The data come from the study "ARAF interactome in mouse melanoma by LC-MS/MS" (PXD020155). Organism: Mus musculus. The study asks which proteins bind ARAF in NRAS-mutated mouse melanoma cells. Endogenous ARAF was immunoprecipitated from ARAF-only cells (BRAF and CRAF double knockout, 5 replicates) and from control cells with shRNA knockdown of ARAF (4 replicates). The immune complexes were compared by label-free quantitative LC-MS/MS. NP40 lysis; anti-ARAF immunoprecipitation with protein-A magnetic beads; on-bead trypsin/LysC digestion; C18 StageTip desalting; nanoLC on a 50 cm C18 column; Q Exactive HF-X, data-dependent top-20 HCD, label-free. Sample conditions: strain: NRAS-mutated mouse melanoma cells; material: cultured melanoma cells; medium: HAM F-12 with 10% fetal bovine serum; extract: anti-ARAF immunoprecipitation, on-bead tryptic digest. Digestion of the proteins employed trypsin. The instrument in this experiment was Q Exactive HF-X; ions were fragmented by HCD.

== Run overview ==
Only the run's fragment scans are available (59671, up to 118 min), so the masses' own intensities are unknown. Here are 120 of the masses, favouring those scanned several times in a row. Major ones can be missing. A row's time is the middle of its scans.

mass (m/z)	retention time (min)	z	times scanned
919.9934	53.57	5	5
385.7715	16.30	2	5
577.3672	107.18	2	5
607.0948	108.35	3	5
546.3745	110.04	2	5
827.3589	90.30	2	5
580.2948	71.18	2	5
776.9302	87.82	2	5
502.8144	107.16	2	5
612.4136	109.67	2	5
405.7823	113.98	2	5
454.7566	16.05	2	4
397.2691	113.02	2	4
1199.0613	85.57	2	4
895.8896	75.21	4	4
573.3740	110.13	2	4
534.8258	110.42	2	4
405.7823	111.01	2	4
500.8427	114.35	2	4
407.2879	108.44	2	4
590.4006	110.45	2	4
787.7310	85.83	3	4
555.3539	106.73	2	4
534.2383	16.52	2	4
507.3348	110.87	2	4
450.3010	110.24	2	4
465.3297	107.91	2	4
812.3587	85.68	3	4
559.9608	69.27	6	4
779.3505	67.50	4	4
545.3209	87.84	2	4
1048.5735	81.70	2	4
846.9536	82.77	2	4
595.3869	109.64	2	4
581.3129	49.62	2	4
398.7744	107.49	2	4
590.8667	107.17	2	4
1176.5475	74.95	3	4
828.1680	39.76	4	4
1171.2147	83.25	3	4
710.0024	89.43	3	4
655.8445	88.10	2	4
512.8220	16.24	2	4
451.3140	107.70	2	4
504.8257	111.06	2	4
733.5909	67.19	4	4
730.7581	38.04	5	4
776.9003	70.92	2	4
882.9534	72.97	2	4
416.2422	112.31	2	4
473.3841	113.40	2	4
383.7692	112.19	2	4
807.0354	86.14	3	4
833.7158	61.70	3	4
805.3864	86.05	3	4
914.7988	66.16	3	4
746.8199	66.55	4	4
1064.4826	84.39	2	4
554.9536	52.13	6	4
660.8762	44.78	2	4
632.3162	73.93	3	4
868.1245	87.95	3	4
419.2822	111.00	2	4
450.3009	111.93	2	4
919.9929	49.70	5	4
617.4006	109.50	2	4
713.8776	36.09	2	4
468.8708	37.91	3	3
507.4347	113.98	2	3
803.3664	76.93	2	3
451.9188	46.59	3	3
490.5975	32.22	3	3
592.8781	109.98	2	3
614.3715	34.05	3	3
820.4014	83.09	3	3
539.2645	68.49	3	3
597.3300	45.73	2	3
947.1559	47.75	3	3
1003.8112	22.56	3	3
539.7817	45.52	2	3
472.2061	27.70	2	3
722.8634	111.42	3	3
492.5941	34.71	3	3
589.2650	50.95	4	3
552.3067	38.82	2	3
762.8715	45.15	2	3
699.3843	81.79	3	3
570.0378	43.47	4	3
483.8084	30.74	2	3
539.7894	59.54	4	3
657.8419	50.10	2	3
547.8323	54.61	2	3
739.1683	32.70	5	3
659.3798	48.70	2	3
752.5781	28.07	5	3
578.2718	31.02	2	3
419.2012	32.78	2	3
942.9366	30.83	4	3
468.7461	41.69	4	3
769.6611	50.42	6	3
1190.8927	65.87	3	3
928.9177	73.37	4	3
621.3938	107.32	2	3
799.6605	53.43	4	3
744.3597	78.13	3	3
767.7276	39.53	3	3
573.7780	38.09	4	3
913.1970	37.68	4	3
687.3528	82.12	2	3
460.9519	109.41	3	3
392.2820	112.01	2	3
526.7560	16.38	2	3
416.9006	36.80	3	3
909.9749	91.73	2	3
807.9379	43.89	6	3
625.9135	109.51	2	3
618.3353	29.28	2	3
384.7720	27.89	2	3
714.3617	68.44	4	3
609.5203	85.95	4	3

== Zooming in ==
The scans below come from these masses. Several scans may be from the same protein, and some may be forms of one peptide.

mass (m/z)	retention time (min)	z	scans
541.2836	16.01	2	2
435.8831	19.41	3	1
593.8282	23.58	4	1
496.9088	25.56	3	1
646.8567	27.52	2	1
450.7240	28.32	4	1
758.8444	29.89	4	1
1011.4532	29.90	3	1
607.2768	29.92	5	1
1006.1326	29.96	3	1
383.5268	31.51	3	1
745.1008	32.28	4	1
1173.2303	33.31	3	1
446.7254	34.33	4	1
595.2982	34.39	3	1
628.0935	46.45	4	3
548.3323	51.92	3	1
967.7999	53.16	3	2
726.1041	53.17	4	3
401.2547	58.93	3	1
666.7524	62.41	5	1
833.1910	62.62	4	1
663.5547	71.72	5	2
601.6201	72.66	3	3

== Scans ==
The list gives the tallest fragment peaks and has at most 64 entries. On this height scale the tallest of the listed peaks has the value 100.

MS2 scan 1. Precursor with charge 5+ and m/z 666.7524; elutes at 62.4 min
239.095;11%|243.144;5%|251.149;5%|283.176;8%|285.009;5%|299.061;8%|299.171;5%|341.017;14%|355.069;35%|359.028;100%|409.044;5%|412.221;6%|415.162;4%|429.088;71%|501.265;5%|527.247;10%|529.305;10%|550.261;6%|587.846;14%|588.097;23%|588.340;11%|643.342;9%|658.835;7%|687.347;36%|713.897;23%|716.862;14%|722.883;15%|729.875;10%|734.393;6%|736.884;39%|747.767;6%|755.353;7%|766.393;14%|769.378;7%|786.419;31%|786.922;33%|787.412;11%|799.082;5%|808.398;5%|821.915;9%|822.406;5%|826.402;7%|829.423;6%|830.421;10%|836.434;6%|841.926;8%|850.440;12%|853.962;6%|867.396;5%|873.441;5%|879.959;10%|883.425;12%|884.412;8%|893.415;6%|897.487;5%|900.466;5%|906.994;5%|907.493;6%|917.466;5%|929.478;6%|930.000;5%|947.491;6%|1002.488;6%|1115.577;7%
Annotated peaks: 529.305 (y4), 1002.488 (y9), 1115.577 (y10), 643.342 (y12^2), 716.862 (y13^2), 766.393 (y14^2), 830.421 (y15^2), 879.959 (y16^2), 929.478 (y17^2), 900.466 (b8), 501.265 (b9^2), 658.835 (b12^2), 687.347 (b13^2), 736.884 (b14^2), 786.419 (b15^2), 734.393 (y14-CH4SO^2), 821.915 (y15-NH3^2), 897.487 (y17-CH4SO^2), 786.922 (b15^2 iso1)
Top hit: IRHVDAHATLSDGVVVQVM(+15.99)GLLSNSGQPERK
Confidence: probable, 90%

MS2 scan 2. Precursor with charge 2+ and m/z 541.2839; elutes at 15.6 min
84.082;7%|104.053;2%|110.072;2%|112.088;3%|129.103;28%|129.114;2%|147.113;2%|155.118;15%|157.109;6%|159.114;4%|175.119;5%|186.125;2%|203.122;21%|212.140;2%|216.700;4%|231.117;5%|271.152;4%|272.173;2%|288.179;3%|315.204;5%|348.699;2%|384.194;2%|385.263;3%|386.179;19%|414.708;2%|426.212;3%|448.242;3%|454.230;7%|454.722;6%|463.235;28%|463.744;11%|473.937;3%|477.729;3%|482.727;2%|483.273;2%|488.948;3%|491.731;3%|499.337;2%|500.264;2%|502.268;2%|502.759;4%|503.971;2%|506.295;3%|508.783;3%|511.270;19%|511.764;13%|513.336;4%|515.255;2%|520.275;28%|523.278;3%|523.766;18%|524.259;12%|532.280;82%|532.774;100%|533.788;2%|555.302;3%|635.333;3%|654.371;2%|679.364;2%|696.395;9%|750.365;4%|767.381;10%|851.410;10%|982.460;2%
Annotated peaks: 175.119 (y1), 272.173 (y2), 483.273 (y5), 696.395 (y7), 348.699 (y7^2), 463.235 (y9^2), 271.152 (b2), 386.179 (b3), 454.230 (b9^2), 157.109 (y1-H2O), 679.364 (y7-NH3), 454.722 (y9-NH3^2), 129.114 (a1), 532.280 (precursor-H2O^2), 532.774 (precursor-NH3^2), 426.212 (internal DRGP), 112.088 (R-NH3 immonium)
Top hit: RNDRGPGGPR
Confidence: secure, 99%
Looks chimeric with: VMTDESGKSK, charge 2, m/z 541.27; its peaks: 147.113 (y1), 231.117 (b2), 506.295 (y5), 750.365 (y7), 851.410 (y8), 982.460 (y9)

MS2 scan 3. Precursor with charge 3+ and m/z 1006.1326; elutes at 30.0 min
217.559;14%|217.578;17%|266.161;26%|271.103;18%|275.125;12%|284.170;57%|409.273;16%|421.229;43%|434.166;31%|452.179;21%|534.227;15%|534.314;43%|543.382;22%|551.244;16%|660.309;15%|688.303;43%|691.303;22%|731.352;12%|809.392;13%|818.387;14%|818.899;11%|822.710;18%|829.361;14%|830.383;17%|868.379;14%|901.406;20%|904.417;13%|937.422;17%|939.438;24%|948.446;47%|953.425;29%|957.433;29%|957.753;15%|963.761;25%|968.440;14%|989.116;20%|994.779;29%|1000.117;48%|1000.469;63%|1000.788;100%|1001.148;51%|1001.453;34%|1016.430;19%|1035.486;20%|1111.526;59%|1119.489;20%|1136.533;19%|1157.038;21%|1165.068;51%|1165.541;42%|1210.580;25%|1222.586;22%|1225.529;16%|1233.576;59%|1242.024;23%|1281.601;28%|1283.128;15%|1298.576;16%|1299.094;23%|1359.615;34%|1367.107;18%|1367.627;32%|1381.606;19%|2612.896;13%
Annotated peaks: 284.170 (y2), 421.229 (y3), 534.314 (y4), 948.446 (y8), 1111.526 (y9), 1210.580 (y10), 1281.601 (y11), 818.387 (y14^2), 1136.533 (y21^2), 1165.068 (y22^2), 1233.576 (y23^2), 1283.128 (y24^2), 452.179 (b4), 551.244 (b5), 688.303 (b6), 901.406 (b9), 1381.606 (b14), 691.303 (b14^2), 868.379 (b17^2), 953.425 (b19^2), 1242.024 (b24^2), 1298.576 (b25^2), 1367.107 (b26^2), 266.161 (y2-H2O), 809.392 (y14-H2O^2), 271.103 (b3-H2O), 434.166 (b4-H2O), 534.227 (b5-NH3), 660.309 (a6), 1000.117 (precursor-H2O^3), 1000.469 (precursor-NH3^3), 275.125 (internal HH)
Top hit: NSSYVHGGVDASGKPQEAVYGQNDIHHK and a sodium ion in place of a proton (+21.982 Da), position not fixed by the fragments
Confidence: uncertain, 40%
Alternatives: other, uncertain, 60%

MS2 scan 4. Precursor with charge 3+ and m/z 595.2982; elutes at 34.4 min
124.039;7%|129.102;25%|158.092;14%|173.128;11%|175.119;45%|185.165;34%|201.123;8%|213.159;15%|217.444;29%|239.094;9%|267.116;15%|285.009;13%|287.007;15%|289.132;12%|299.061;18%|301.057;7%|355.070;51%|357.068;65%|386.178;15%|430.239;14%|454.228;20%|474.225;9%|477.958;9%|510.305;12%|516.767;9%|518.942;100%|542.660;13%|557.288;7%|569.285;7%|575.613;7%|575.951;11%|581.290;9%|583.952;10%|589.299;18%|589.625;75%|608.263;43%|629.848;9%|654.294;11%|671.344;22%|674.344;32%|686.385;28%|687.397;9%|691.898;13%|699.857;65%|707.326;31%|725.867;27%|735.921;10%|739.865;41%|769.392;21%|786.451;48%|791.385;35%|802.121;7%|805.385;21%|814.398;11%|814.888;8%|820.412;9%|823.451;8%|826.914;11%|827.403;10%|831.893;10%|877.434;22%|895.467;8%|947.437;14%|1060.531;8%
Annotated peaks: 175.119 (y1), 608.263 (y6), 707.326 (y7), 820.412 (y8), 877.434 (y9), 671.344 (y14^2), 699.857 (y15^2), 518.942 (y16^3), 386.178 (b3), 654.294 (b7), 454.228 (b9^2), 674.344 (b15^2), 739.865 (b16^2), 805.385 (b17^2), 158.092 (y1-NH3), 289.132 (y2-NH3), 557.288 (y11-NH3^2), 769.392 (y16-NH3^2), 826.914 (y17-NH3^2), 947.437 (b10-NH3), 474.225 (b10-NH3^2), 1060.531 (b11-NH3), 589.299 (precursor-H2O^3), 589.625 (precursor-NH3^3), 185.165 (internal IV-CO), 213.159 (internal IV)
Top hit: NDRGPGGPRGIVGGGMMR
Confidence: secure, 99%

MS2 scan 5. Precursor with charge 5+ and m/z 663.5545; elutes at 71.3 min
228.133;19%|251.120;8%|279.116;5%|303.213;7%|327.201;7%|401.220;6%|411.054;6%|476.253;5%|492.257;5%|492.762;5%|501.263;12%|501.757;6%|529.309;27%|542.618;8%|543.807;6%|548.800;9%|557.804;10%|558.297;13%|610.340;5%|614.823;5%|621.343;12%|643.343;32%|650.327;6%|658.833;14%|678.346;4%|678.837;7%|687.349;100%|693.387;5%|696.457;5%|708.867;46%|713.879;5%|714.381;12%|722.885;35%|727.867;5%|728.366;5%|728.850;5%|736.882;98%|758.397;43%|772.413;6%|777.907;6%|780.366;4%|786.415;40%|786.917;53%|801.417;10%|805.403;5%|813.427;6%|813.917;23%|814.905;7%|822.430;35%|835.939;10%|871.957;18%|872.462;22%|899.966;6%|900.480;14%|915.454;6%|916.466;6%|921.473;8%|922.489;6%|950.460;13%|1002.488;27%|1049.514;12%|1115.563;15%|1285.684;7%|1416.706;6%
Relative to scan 1, this peptide measures about 15.99 Da lighter. The peaks in common include scan 1's b12^2, b13^2, b14^2, b15^2, y4, y9, y10 and y12^2. Moved by the same mass, divided by the ion's charge: scan 1's y13^2 to 708.867, y14^2 to 758.397, y15^2 to 822.430, y16^2 to 871.957.
Annotated peaks: 303.213 (y2), 529.309 (y4), 714.381 (y6), 801.417 (y7), 401.220 (y7^2), 915.454 (y8), 1002.488 (y9), 501.757 (y9^2), 1115.563 (y10), 558.297 (y10^2), 614.823 (y11^2), 1285.684 (y12), 643.343 (y12^2), 1416.706 (y13), 708.867 (y13^2), 758.397 (y14^2), 822.430 (y15^2), 871.957 (y16^2), 621.343 (b5), 900.480 (b8), 501.263 (b9^2), 557.804 (b10^2), 658.833 (b12^2), 687.349 (b13^2), 736.882 (b14^2), 786.415 (b15^2), 835.939 (b16^2), 899.966 (b17^2), 813.427 (y15-H2O^2), 813.917 (y15-NH3^2), 492.257 (b9-H2O^2), 492.762 (b9-NH3^2), 548.800 (b10-H2O^2), 650.327 (b12-NH3^2), 678.346 (b13-H2O^2), 678.837 (b13-NH3^2), 727.867 (b14-H2O^2), 728.366 (b14-NH3^2), 777.907 (b15-NH3^2), 228.133 (internal VQ), 327.201 (internal VVQ), 786.917 (b15^2 iso1), 872.462 (y16^2 iso1)
Top hit: IRHVDAHATLSDGVVVQVMGLLSNSGQPERK
Confidence: secure, 99%

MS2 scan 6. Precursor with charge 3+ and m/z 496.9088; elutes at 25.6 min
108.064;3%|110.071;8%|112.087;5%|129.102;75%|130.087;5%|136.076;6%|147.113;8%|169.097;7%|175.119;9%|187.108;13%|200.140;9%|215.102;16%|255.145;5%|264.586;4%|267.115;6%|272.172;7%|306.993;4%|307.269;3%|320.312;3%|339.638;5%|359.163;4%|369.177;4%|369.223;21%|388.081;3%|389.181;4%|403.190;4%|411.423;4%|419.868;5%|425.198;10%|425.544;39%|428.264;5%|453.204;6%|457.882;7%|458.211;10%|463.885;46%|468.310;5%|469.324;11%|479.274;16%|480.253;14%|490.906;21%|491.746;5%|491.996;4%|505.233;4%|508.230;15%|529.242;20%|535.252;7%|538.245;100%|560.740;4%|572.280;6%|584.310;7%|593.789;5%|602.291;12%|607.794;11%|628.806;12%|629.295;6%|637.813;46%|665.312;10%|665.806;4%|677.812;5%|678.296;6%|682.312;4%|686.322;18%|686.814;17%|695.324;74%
Annotated peaks: 175.119 (y1), 272.172 (y2), 369.223 (y3), 584.310 (y5), 538.245 (y9^2), 602.291 (y10^2), 637.813 (y11^2), 425.544 (y11^3), 695.324 (y12^2), 463.885 (y12^3), 215.102 (b2), 339.638 (b6^2), 389.181 (b7^2), 453.204 (b8^2), 560.740 (b10^2), 255.145 (y2-NH3), 479.274 (y4-H2O), 480.253 (y4-NH3), 529.242 (y9-H2O^2), 593.789 (y10-NH3^2), 628.806 (y11-H2O^2), 629.295 (y11-NH3^2), 686.322 (y12-H2O^2), 686.814 (y12-NH3^2), 187.108 (a2), 490.906 (precursor-H2O^3), 200.140 (internal AK), 112.087 (R-NH3 immonium)
Top hit: VDAKPEVQSQPPR + a calcium ion in place of two protons (+37.947 Da) (site open)
Confidence: probable, 90%

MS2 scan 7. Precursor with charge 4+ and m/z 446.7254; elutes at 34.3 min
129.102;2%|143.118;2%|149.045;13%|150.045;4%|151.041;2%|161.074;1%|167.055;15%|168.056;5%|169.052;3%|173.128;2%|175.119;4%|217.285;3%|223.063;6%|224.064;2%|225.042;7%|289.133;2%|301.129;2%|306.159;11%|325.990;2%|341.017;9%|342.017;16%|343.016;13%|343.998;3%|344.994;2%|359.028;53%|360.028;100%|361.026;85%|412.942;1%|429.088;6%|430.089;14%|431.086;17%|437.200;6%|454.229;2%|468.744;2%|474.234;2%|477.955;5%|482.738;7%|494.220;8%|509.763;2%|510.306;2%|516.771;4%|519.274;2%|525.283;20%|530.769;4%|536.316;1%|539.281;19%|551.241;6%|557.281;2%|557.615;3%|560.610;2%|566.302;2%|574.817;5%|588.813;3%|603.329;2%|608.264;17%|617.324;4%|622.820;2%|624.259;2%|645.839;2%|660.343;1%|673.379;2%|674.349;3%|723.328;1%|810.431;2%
The same neutral mass as scan 4, in a different charge state and at about the same time. The peaks in common include that scan's b9^2, b15^2, y1 and y6.
Annotated peaks: 175.119 (y1), 306.159 (y2), 437.200 (y3), 494.220 (y4), 551.241 (y5), 608.264 (y6), 622.820 (y13^2), 557.281 (y17^3), 454.229 (b9^2), 482.738 (b10^2), 539.281 (b11^2), 588.813 (b12^2), 617.324 (b13^2), 645.839 (b14^2), 674.349 (b15^2), 289.133 (y2-NH3), 530.769 (b11-NH3^2), 557.615 (y17^3 iso1)
Top hit: NDRGPGGPRGIVGGGMMR
Confidence: secure, 99%

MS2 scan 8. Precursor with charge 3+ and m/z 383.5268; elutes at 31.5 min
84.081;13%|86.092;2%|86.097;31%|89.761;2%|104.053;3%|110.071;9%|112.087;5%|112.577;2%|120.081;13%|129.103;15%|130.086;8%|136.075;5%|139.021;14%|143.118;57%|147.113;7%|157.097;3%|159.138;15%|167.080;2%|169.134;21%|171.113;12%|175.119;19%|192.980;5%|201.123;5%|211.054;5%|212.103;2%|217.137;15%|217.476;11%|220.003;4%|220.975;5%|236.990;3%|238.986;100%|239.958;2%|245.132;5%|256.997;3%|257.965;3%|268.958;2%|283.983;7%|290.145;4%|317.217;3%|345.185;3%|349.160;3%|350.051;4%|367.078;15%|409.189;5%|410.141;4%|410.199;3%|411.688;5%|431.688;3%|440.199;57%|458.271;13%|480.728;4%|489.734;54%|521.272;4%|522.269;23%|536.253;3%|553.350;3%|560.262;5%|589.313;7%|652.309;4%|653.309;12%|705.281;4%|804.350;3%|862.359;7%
Annotated peaks: 175.119 (y1), 290.145 (y2), 411.688 (y7^2), 440.199 (y8^2), 489.734 (y9^2), 171.113 (b2), 560.262 (y4-NH3), 804.350 (y7-H2O), 862.359 (y8-NH3), 431.688 (y8-NH3^2), 480.728 (y9-H2O^2), 143.118 (a2), 86.097 (L/I immonium), 104.053 (M immonium), 112.087 (R-NH3 immonium)
Top hit: GIVGGGMMRDR
Confidence: secure, 99%

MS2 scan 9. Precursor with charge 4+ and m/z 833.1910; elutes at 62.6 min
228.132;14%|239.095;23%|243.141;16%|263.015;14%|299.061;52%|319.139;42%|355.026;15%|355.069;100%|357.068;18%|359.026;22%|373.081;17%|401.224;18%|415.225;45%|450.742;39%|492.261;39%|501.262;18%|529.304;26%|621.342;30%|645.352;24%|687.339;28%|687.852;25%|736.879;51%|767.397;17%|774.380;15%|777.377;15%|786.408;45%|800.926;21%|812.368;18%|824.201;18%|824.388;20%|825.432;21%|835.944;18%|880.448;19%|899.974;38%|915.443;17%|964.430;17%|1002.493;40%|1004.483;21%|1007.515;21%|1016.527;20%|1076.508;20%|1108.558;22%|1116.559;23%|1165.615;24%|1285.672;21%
The same neutral mass as scan 1, at another charge and at about the same time. The peaks in common include that scan's b9^2, b13^2, b14^2, b15^2, y4 and y9.
Annotated peaks: 529.304 (y4), 915.443 (y8), 1002.493 (y9), 1285.672 (y12), 1108.558 (y21^2), 621.342 (b5), 415.225 (b7^2), 450.742 (b8^2), 501.262 (b9^2), 687.339 (b13^2), 736.879 (b14^2), 786.408 (b15^2), 835.944 (b16^2), 899.974 (b17^2), 492.261 (b9-H2O^2), 228.132 (internal VQ)
Top hit: IRHVDAHATLSDGVVVQVM(+15.99)GLLSNSGQPERK
Confidence: probable, 90%

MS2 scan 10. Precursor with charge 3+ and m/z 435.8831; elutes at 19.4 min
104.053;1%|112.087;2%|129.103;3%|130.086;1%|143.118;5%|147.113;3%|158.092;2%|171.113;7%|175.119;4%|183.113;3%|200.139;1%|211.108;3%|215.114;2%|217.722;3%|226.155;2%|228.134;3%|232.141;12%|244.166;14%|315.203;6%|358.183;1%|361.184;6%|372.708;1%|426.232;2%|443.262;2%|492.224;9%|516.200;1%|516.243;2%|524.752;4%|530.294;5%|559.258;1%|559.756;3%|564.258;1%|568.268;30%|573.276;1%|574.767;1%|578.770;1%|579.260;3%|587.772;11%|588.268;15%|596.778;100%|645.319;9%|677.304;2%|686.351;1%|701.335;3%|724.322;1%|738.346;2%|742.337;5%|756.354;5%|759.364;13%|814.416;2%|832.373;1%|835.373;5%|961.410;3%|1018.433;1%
Annotated peaks: 175.119 (y1), 232.141 (y2), 361.184 (y3), 492.224 (y4), 677.304 (y6), 835.373 (y8), 524.752 (y10^2), 568.268 (y11^2), 596.778 (y12^2), 171.113 (b2), 814.416 (b9), 158.092 (y1-NH3), 215.114 (y2-NH3), 516.243 (y10-NH3^2), 559.258 (y11-H2O^2), 559.756 (y11-NH3^2), 587.772 (y12-H2O^2), 588.268 (y12-NH3^2), 143.118 (a2), 358.183 (internal GSGR), 104.053 (M immonium), 112.087 (R-NH3 immonium)
Top hit: LGSGRGTGQMEGR
Confidence: secure, 99%
Looks chimeric with: LNDSQAPK, charge 2, m/z 436.73; its peaks: 147.113 (y1), 228.134 (b2), 244.166 (y2), 315.203 (y3), 443.262 (y4), 530.294 (y5), 645.319 (y6), 759.364 (y7)

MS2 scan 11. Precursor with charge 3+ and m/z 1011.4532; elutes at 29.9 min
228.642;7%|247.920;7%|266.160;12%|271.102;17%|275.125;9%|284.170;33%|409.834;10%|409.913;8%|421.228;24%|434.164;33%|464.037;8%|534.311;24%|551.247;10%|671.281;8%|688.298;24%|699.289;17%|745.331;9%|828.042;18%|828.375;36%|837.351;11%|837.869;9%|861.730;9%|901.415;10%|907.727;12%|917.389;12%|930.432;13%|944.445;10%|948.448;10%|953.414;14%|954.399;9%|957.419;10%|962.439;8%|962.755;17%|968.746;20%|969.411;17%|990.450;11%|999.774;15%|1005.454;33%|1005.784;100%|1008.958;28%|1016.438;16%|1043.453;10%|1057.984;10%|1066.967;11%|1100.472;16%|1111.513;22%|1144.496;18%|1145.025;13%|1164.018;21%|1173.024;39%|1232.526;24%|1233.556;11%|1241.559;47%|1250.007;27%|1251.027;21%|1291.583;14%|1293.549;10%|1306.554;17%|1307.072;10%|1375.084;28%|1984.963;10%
Annotated peaks: 284.170 (y2), 421.228 (y3), 534.311 (y4), 948.448 (y8), 1111.513 (y9), 837.351 (y14^2), 1008.958 (y18^2), 1144.496 (y21^2), 1173.024 (y22^2), 1241.559 (y23^2), 551.247 (b5), 688.298 (b6), 745.331 (b7), 901.415 (b9), 1016.438 (b10), 1250.007 (b24^2), 1306.554 (b25^2), 1375.084 (b26^2), 266.160 (y2-H2O), 930.432 (y8-H2O), 828.375 (y14-H2O^2), 1057.984 (y19-NH3^2), 1164.018 (y22-H2O^2), 1232.526 (y23-H2O^2), 271.102 (b3-H2O), 434.164 (b4-H2O), 671.281 (b6-NH3), 1005.454 (precursor-H2O^3), 1005.784 (precursor-NH3^3), 275.125 (internal HH)
Top hit: NSSYVHGGVDASGKPQEAVYGQNDIHHK, carrying a calcium ion in place of two protons (+37.947 Da) at an undetermined site
Confidence: uncertain, 40%
Alternatives: other, uncertain, 60%

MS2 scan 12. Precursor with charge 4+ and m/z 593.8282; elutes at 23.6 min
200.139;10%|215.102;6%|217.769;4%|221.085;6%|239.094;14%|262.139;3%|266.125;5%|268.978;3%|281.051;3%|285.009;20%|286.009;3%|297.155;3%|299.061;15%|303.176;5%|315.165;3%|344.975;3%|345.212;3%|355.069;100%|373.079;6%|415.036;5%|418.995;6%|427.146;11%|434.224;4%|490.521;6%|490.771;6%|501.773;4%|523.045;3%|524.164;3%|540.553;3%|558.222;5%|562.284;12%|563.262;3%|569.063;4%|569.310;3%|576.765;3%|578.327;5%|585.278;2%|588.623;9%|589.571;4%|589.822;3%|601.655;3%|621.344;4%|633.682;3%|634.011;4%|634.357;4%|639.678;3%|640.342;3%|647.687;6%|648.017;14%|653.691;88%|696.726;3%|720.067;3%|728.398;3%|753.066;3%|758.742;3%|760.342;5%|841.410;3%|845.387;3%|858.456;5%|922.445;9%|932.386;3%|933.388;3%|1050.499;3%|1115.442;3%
Annotated peaks: 578.327 (y14^3), 621.344 (y15^3), 653.691 (y16^3), 720.067 (y18^3), 569.063 (y19^4), 215.102 (b2), 434.224 (b8^2), 589.571 (precursor-NH3^4), 315.165 (internal DAK), 569.310 (y19^4 iso1), 589.822 (precursor-NH3^4 iso1)
Top hit: VDAKPEVQSQPPRVREQRPR
Confidence: probable, 90%

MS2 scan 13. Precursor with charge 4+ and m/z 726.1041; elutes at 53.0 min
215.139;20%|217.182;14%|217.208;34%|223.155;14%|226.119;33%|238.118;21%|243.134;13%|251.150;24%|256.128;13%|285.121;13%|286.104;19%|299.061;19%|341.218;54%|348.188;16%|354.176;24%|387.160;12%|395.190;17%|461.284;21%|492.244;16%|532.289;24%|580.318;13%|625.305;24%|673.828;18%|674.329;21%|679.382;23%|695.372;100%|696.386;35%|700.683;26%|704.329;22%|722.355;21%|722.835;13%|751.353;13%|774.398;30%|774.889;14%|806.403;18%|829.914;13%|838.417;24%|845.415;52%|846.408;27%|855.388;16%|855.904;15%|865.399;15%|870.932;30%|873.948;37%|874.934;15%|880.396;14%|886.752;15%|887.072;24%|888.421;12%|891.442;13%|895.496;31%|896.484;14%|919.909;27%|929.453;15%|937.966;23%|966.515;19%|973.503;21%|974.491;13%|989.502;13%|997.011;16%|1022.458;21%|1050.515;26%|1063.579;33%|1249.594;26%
Annotated peaks: 341.218 (y3), 695.372 (y6), 348.188 (y6^2), 895.496 (y8), 966.515 (y9), 1063.579 (y10), 532.289 (y10^2), 251.150 (b2), 751.353 (b6), 880.396 (b7), 722.835 (b12^2), 855.388 (b15^2), 919.909 (b16^2), 886.752 (b24^3), 580.318 (y5-H2O), 1249.594 (b11-H3PO4), 625.305 (b11-H3PO4^2), 673.828 (b12-H3PO4^2), 722.355 (b13-H3PO4^2), 806.403 (b15-H3PO4^2), 870.932 (b16-H3PO4^2), 223.155 (a2), 238.118 (internal PAS-H2O), 256.128 (internal PAS), 395.190 (internal PPAE), 492.244 (internal PPPAE), 674.329 (b12-H3PO4^2 iso1)
Top hit: HLEELEEKS(+79.97)ATPPPAEPASLPQEPPK
Confidence: uncertain, 50%
Alternatives: HLEELEEKSAT(+79.97)PPPAEPASLPQEPPK, uncertain, 45%
Too few site-determining ions to place the modification firmly.

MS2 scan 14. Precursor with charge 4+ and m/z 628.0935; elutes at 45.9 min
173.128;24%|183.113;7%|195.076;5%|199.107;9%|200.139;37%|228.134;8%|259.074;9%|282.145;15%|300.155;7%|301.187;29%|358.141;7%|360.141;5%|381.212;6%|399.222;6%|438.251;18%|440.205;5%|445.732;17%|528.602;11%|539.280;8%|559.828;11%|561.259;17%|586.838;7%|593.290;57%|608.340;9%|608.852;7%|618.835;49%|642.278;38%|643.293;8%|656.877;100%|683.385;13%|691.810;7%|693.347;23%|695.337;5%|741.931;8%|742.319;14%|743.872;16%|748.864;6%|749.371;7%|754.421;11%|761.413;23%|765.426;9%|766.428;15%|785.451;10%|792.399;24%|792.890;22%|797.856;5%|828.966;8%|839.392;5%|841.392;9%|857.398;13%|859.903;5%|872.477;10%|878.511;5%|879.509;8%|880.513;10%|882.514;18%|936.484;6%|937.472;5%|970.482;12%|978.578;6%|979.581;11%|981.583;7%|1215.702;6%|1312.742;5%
Annotated peaks: 683.385 (y6), 754.421 (y7), 882.514 (y8), 981.583 (y9), 559.828 (y10^2), 1215.702 (y11), 1312.742 (y12), 656.877 (y12^2), 438.251 (y12^3), 741.931 (y14^2), 785.451 (y15^2), 828.966 (y16^2), 872.477 (y17^2), 761.413 (y23^3), 228.134 (b2), 200.139 (a2), 282.145 (internal PPS), 539.280 (internal PPSGTV)
Top hit: NLPPSGTVSSSGIPPHVKAPVSQPR
Confidence: secure, 99%

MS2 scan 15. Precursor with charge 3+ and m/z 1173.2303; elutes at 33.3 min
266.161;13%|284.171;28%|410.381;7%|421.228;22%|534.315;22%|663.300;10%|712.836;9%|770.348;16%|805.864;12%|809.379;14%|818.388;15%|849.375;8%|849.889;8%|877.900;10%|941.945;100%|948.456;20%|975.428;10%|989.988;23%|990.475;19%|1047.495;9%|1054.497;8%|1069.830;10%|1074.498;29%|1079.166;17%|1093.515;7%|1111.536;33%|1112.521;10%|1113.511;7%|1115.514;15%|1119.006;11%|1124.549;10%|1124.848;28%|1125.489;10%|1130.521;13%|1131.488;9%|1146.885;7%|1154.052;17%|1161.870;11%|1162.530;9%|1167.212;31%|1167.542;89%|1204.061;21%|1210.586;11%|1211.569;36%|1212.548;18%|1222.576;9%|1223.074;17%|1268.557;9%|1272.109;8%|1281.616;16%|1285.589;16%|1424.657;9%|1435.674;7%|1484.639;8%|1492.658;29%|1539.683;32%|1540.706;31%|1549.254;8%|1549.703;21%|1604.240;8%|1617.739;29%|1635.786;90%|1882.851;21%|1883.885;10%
Annotated peaks: 284.171 (y2), 421.228 (y3), 534.315 (y4), 948.456 (y8), 1111.536 (y9), 1210.586 (y10), 1281.616 (y11), 1635.786 (y14), 818.388 (y14^2), 989.988 (y18^2), 1047.495 (y19^2), 1154.052 (y22^2), 1222.576 (y23^2), 1272.109 (y24^2), 1604.240 (y30^2), 975.428 (b8), 1074.498 (b9), 1211.569 (b10), 1268.557 (b11), 663.300 (b12^2), 1424.657 (b13), 712.836 (b13^2), 1539.683 (b14), 770.348 (b14^2), 805.864 (b15^2), 849.375 (b16^2), 877.900 (b17^2), 1882.851 (b18), 941.945 (b18^2), 990.475 (b19^2), 1054.497 (b20^2), 1119.006 (b21^2), 1204.061 (b23^2), 1285.589 (b24^2), 1492.658 (b28^2), 1549.254 (b29^2), 1617.739 (b30^2), 266.161 (y2-H2O), 1093.515 (y9-H2O), 809.379 (y14-H2O^2), 1540.706 (b29-NH3^2), 1167.212 (precursor-H2O^3), 1167.542 (precursor-NH3^3), 1223.074 (y23^2 iso1)
Top hit: FYGRNSSYVHGGVDASGKPQEAVYGQNDIHHK
Confidence: secure, 99%

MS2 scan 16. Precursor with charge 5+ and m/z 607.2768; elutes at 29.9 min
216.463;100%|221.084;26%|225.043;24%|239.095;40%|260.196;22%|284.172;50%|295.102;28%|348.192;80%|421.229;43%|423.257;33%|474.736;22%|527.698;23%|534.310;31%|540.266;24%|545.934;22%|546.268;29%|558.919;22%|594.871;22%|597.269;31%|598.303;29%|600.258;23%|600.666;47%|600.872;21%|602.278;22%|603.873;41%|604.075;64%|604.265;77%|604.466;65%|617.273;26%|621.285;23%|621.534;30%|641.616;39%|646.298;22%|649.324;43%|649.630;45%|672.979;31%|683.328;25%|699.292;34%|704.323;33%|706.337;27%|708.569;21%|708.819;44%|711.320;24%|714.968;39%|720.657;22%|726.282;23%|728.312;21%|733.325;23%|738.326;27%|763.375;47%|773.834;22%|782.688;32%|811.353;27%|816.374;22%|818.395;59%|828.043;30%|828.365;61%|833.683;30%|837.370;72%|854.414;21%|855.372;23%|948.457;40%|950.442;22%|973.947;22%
Annotated peaks: 284.172 (y2), 421.229 (y3), 534.310 (y4), 763.375 (y6), 948.457 (y8), 474.736 (y8^2), 818.395 (y14^2), 545.934 (y14^3), 711.320 (y19^3), 828.043 (y23^3), 527.698 (b10^2), 699.292 (b14^2), 833.683 (b24^3), 603.873 (precursor-NH3^5), 546.268 (y14^3 iso1), 604.075 (precursor-NH3^5 iso1)
Top hit: NSSYVHGGVDASGKPQEAVYGQNDIHHK with a calcium ion in place of two protons (+37.947 Da) (unlocalised)
Confidence: uncertain, 40%
Alternatives: other, uncertain, 60%

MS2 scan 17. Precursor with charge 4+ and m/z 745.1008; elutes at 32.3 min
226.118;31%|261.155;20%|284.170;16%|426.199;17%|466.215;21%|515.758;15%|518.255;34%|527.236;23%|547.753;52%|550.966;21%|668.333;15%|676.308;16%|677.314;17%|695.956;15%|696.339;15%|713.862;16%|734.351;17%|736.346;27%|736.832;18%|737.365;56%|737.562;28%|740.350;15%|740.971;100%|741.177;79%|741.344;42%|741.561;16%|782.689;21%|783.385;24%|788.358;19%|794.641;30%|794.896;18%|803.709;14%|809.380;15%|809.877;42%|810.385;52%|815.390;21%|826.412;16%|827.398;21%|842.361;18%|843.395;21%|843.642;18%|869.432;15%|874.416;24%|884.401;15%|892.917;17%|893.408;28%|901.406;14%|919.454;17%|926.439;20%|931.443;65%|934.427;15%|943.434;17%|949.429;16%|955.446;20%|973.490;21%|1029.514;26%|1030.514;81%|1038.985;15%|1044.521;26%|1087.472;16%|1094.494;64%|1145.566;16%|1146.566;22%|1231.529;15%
Annotated peaks: 284.170 (y2), 874.416 (y7), 931.443 (y8), 466.215 (y8^2), 1094.494 (y9), 547.753 (y9^2), 809.877 (y14^2), 1038.985 (y19^2), 901.406 (b9), 1087.472 (b11), 1231.529 (b13), 892.917 (b18^2), 884.401 (b9-NH3), 426.199 (internal PQEA), 810.385 (y14^2 iso1)
Top hit: NSSYVHGGVDASGKPQEAVYGQN(-17.03)DIHHK
Confidence: outside chance, 25%
Alternatives: NSSYVHGGVDASGKPQEAVYGQ(-17.03)NDIHHK, outside chance, 15%; other, uncertain, 60%
Too few site-determining ions to place the modification firmly.

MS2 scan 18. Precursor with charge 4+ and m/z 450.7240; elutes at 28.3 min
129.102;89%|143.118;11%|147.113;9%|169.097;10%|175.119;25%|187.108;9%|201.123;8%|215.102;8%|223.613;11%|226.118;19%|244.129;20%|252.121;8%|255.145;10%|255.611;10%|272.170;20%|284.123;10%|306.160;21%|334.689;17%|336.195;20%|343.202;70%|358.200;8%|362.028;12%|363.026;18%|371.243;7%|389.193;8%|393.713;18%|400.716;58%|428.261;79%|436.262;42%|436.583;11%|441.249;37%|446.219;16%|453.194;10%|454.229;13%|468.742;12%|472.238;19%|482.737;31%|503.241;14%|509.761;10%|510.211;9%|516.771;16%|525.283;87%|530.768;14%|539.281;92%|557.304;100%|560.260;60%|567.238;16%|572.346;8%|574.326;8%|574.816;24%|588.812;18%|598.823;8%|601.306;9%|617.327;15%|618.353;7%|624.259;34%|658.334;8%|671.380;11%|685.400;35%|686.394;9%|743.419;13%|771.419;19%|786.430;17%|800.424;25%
Compared with scan 4, this peptide measures about 15.99 Da heavier. Shared peaks include that scan's b9^2 and y1. Shifted by that mass: that scan's y6 to 624.259.
Annotated peaks: 175.119 (y1), 306.160 (y2), 453.194 (y3), 510.211 (y4), 255.611 (y4^2), 567.238 (y5), 284.123 (y5^2), 624.259 (y6), 472.238 (y15^3), 454.229 (b9^2), 482.737 (b10^2), 539.281 (b11^2), 588.812 (b12^2), 617.327 (b13^2), 389.193 (y3-CH4SO), 223.613 (y4-CH4SO^2), 503.241 (y5-CH4SO), 252.121 (y5-CH4SO^2), 560.260 (y6-CH4SO), 530.768 (b11-NH3^2), 446.219 (precursor-H2O^4)
Top hit: NDRGPGGPRGIVGGGM(+15.99)MR
Confidence: probable, 85%
Alternatives: NDRGPGGPRGIVGGGMM(+15.99)R, outside chance, 15%
Too few site-determining ions to place the modification firmly.

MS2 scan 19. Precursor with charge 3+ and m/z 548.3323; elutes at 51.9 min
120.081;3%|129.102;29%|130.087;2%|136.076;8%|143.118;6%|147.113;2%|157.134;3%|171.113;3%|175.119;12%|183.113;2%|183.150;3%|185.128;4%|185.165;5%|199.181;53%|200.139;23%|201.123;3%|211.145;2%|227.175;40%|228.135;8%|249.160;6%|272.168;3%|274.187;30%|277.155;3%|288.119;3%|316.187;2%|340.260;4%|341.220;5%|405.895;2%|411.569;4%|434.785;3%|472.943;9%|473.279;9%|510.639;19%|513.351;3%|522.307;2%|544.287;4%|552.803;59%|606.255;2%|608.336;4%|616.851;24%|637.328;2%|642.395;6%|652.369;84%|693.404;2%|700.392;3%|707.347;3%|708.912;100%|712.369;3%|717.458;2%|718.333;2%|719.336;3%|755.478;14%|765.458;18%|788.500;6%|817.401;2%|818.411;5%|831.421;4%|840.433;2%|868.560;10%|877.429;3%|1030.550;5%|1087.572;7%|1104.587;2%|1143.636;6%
Annotated peaks: 175.119 (y1), 274.187 (y2), 552.803 (y9^2), 616.851 (y10^2), 652.369 (y11^2), 708.912 (y12^2), 472.943 (y12^3), 765.458 (y13^2), 510.639 (y13^3), 227.175 (b2), 340.260 (b3), 877.429 (y7-NH3), 1087.572 (y9-NH3), 544.287 (y9-NH3^2), 608.336 (y10-NH3^2), 700.392 (y12-NH3^2), 199.181 (a2), 157.134 (internal IA-CO), 183.150 (internal PI-CO), 185.128 (internal IA), 200.139 (internal AK), 211.145 (internal PI), 120.081 (F immonium), 473.279 (y12^3 iso1)
Top hit: ILIAKPIMFRGEVR
Confidence: secure, 99%
Looks chimeric with: NLILELKPR, charge 2, m/z 548.35; its peaks: 228.135 (b2), 341.220 (b3), 513.351 (y4), 642.395 (y5), 755.478 (y6), 868.560 (y7)

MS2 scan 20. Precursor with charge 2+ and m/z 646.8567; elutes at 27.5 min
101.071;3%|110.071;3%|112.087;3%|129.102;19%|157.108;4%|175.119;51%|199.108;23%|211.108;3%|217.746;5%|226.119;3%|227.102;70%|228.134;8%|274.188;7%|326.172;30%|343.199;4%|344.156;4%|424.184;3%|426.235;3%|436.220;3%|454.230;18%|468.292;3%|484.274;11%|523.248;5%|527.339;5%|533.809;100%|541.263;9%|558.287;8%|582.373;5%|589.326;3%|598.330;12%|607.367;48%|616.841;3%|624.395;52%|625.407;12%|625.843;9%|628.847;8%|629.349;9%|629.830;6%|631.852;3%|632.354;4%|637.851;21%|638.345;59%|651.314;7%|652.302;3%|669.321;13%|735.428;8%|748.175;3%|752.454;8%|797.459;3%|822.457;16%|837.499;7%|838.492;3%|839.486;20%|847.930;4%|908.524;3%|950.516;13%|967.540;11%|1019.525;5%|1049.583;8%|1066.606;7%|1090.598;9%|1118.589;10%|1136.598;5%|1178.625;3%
Annotated peaks: 175.119 (y1), 274.188 (y2), 527.339 (y4), 624.395 (y5), 752.454 (y6), 839.486 (y7), 967.540 (y8), 484.274 (y8^2), 1066.606 (y9), 533.809 (y9^2), 598.330 (y10^2), 227.102 (b2), 326.172 (b3), 454.230 (b4), 541.263 (b5), 669.321 (b6), 1019.525 (b9), 1118.589 (b10), 157.108 (y1-H2O), 607.367 (y5-NH3), 735.428 (y6-NH3), 822.457 (y7-NH3), 950.516 (y8-NH3), 1049.583 (y9-NH3), 1178.625 (y10-NH3), 589.326 (y10-H2O^2), 436.220 (b4-H2O), 523.248 (b5-H2O), 651.314 (b6-H2O), 652.302 (b6-NH3), 199.108 (a2), 426.235 (a4), 1090.598 (a10), 637.851 (precursor-H2O^2), 638.345 (precursor-NH3^2), 226.119 (internal QP), 228.134 (internal VQ), 344.156 (internal QSQ), 101.071 (Q immonium), 112.087 (R-NH3 immonium)
Top hit: PEVQSQPPRVR
Confidence: secure, 99%

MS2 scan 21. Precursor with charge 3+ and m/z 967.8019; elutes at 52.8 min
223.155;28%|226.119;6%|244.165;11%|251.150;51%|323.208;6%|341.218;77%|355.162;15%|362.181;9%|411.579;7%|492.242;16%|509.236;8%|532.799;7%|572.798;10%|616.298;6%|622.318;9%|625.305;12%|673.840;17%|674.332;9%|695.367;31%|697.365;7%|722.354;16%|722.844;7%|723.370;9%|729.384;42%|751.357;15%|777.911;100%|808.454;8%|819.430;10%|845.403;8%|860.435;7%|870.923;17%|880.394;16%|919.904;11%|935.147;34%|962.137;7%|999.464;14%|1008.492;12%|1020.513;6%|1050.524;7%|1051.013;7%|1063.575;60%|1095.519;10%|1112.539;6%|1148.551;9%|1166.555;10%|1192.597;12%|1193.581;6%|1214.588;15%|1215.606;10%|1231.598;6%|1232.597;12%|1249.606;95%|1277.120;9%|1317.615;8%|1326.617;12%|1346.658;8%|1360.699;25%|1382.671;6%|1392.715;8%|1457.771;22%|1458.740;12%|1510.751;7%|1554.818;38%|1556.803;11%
Annotated peaks: 244.165 (y2), 341.218 (y3), 695.367 (y6), 808.454 (y7), 1063.575 (y10), 1360.699 (y13), 1457.771 (y14), 729.384 (y14^2), 1554.818 (y15), 777.911 (y15^2), 1382.671 (y25^2), 251.150 (b2), 509.236 (b4), 622.318 (b5), 751.357 (b6), 880.394 (b7), 1008.492 (b8), 1095.519 (b9), 1166.555 (b10), 919.904 (b16^2), 323.208 (y3-H2O), 819.430 (y16-H3PO4^2), 1277.120 (y24-H3PO4^2), 1317.615 (y24-NH3^2), 362.181 (b3-H2O), 1148.551 (b10-H2O), 1249.606 (b11-H3PO4), 625.305 (b11-H3PO4^2), 1346.658 (b12-H3PO4), 673.840 (b12-H3PO4^2), 722.354 (b13-H3PO4^2), 870.923 (b16-H3PO4^2), 223.155 (a2), 723.370 (a6), 935.147 (precursor-H3PO4^3), 962.137 (precursor-NH3^3), 226.119 (internal PQ), 355.162 (internal PQE), 492.242 (internal PPPAE)
Top hit: HLEELEEKSAT(+79.97)PPPAEPASLPQEPPK
Confidence: favoured, 80%
Alternatives: HLEELEEKS(+79.97)ATPPPAEPASLPQEPPK, outside chance, 15%
Too few site-determining ions to place the modification firmly.

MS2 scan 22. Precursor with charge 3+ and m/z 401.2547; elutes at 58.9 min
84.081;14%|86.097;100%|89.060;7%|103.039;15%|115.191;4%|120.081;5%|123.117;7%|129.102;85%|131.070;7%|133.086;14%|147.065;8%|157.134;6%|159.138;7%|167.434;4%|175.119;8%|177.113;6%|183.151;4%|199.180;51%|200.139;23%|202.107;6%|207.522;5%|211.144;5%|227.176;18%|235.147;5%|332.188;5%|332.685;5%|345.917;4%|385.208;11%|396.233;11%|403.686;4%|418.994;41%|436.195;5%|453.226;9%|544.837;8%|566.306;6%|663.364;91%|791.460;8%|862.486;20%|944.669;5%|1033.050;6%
Compared with scan 19, this peptide measures about 441.23 Da lighter. The peaks in common include that scan's b2 and y1. Moved by the same mass, divided by the ion's charge: that scan's y9^2 to 332.188 (y5^2 here), y10^2 to 396.233 (y6^2 here), y13^2 to 544.837 (y9^2 here).
Annotated peaks: 175.119 (y1), 453.226 (y3), 566.306 (y4), 663.364 (y5), 332.188 (y5^2), 791.460 (y6), 396.233 (y6^2), 862.486 (y7), 544.837 (y9^2), 227.176 (b2), 436.195 (y3-NH3), 199.180 (a2), 183.151 (internal PI-CO), 200.139 (internal AK), 211.144 (internal PI), 84.081 (K-NH3 immonium), 86.097 (L/I immonium), 120.081 (F immonium)
Top hit: ILIAKPIMFR
Confidence: secure, 99%

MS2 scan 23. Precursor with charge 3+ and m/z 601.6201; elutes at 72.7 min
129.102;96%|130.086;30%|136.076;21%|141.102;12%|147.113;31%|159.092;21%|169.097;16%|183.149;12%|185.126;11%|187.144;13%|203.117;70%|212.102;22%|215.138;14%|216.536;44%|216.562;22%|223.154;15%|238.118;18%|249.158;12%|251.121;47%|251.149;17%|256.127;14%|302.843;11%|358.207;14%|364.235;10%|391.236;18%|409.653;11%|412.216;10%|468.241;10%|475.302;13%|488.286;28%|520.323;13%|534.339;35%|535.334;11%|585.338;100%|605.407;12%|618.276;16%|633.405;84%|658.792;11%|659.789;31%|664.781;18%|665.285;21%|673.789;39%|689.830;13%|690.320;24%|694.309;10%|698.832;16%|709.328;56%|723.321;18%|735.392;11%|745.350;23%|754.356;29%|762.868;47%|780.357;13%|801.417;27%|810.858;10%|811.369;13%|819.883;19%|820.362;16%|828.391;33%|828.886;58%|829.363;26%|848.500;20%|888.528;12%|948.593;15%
Annotated peaks: 147.113 (y1), 358.207 (y3), 698.832 (y13^2), 762.868 (y14^2), 828.391 (y15^2), 754.356 (b6), 129.102 (y1-H2O), 130.086 (y1-NH3), 689.830 (y13-H2O^2), 690.320 (y13-NH3^2), 819.883 (y15-NH3^2), 251.121 (a2), 828.886 (y15^2 iso1)
Top hit: FMQTFVLAPEGSVPNK + a calcium ion in place of two protons (+37.947 Da) (site open)
Confidence: uncertain, 40%
Alternatives: other, uncertain, 60%

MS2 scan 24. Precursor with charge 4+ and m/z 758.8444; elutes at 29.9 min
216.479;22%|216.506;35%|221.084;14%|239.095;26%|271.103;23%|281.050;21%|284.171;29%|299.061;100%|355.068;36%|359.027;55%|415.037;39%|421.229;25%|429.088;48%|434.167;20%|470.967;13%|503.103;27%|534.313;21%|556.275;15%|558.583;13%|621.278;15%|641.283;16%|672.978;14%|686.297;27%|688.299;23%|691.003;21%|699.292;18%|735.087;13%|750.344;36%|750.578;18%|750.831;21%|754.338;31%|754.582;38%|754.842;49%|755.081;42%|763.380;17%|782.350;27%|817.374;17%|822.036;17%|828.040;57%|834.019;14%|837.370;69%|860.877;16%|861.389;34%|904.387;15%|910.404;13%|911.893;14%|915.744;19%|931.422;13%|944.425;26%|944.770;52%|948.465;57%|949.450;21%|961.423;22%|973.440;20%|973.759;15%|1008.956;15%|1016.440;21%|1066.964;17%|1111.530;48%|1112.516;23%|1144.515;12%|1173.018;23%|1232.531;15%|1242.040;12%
Relative to scan 15, this peptide measures about 485.32 Da lighter. Recurring here: that scan's y2, y3, y4, y8 and y9. Shifted by that mass, divided by the ion's charge: scan 15's b23^2 to 961.423 (b19^2 here).
Annotated peaks: 284.171 (y2), 421.229 (y3), 534.313 (y4), 763.380 (y6), 948.465 (y8), 1111.530 (y9), 556.275 (y9^2), 837.370 (y14^2), 558.583 (y14^3), 973.440 (y17^2), 1008.956 (y18^2), 672.978 (y18^3), 1144.515 (y21^2), 1173.018 (y22^2), 782.350 (y22^3), 828.040 (y23^3), 944.425 (y26^3), 688.299 (b6), 1016.440 (b10), 911.893 (b18^2), 961.423 (b19^2), 641.283 (b19^3), 931.422 (y8-NH3), 271.103 (b3-H2O), 434.167 (b4-H2O), 754.338 (precursor-H2O^4), 754.582 (precursor-NH3^4)
Top hit: NSSYVHGGVDASGKPQEAVYGQNDIHHK, carrying a calcium ion in place of two protons (+37.947 Da) at an undetermined site
Confidence: probable, 90%

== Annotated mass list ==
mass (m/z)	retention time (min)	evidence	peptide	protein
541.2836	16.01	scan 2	RNDRGPGGPR	G3bp2
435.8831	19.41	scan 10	LGSGRGTGQMEGR	G3bp2
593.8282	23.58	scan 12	VDAKPEVQSQPPRVREQRPR	G3bp2
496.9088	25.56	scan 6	VDAKPEVQSQPPR with a calcium ion in place of two protons (+37.947 Da); the site is not settled	G3bp2
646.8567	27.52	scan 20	PEVQSQPPRVR	G3bp2
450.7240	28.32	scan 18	NDRGPGGPRGIVGGGM(+15.99)MR (site uncertain)	G3bp2
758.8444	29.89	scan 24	NSSYVHGGVDASGKPQEAVYGQNDIHHK + a calcium ion in place of two protons (+37.947 Da) (site open)	G3bp2
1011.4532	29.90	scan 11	NSSYVHGGVDASGKPQEAVYGQNDIHHK and a calcium ion in place of two protons (+37.947 Da), position not fixed by the fragments (only a guess)	G3bp2, if the peptide is right
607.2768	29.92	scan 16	NSSYVHGGVDASGKPQEAVYGQNDIHHK with a calcium ion in place of two protons (+37.947 Da); the site is not settled (only a guess)	G3bp2, if the peptide is right
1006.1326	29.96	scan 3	NSSYVHGGVDASGKPQEAVYGQNDIHHK, carrying a sodium ion in place of a proton (+21.982 Da) at an undetermined site (only a guess)	G3bp2, if the peptide is right
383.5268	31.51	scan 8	GIVGGGMMRDR	G3bp2
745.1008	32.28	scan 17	NSSYVHGGVDASGKPQEAVYGQN(-17.03)DIHHK (only a guess)	G3bp2, if the peptide is right
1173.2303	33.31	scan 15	FYGRNSSYVHGGVDASGKPQEAVYGQNDIHHK	G3bp2
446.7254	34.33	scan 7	NDRGPGGPRGIVGGGMMR	G3bp2
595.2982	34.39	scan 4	NDRGPGGPRGIVGGGMMR	G3bp2
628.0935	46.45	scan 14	NLPPSGTVSSSGIPPHVKAPVSQPR	G3bp2
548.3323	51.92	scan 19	ILIAKPIMFRGEVR	G3bp2
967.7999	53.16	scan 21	HLEELEEKSAT(+79.97)PPPAEPASLPQEPPK (site uncertain)	G3bp2
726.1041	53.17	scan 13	HLEELEEKS(+79.97)ATPPPAEPASLPQEPPK (site uncertain)	G3bp2
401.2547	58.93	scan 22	ILIAKPIMFR	G3bp2
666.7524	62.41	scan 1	IRHVDAHATLSDGVVVQVM(+15.99)GLLSNSGQPERK	G3bp2
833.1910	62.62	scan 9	IRHVDAHATLSDGVVVQVM(+15.99)GLLSNSGQPERK	G3bp2
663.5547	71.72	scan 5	IRHVDAHATLSDGVVVQVMGLLSNSGQPERK	G3bp2
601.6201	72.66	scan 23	FMQTFVLAPEGSVPNK plus a calcium ion in place of two protons (+37.947 Da), site not determined (only a guess)	G3bp2, if the peptide is right

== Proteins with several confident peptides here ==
- Scans 1, 2, 4, 5, 6, 7, 8, 9, 10, 12, 13, 14, 15, 18, 19, 20, 21, 22 and 24: 14 peptides of Ras GTPase-activating protein-binding protein 2 (G3bp2, P97379). These scans cover residues 33-64, 77-107, 217-242, 253-297, 388-401, 429-449 and 464-476 of its 482 residues. Scans 3, 11, 16, 17 and 23 may belong here too.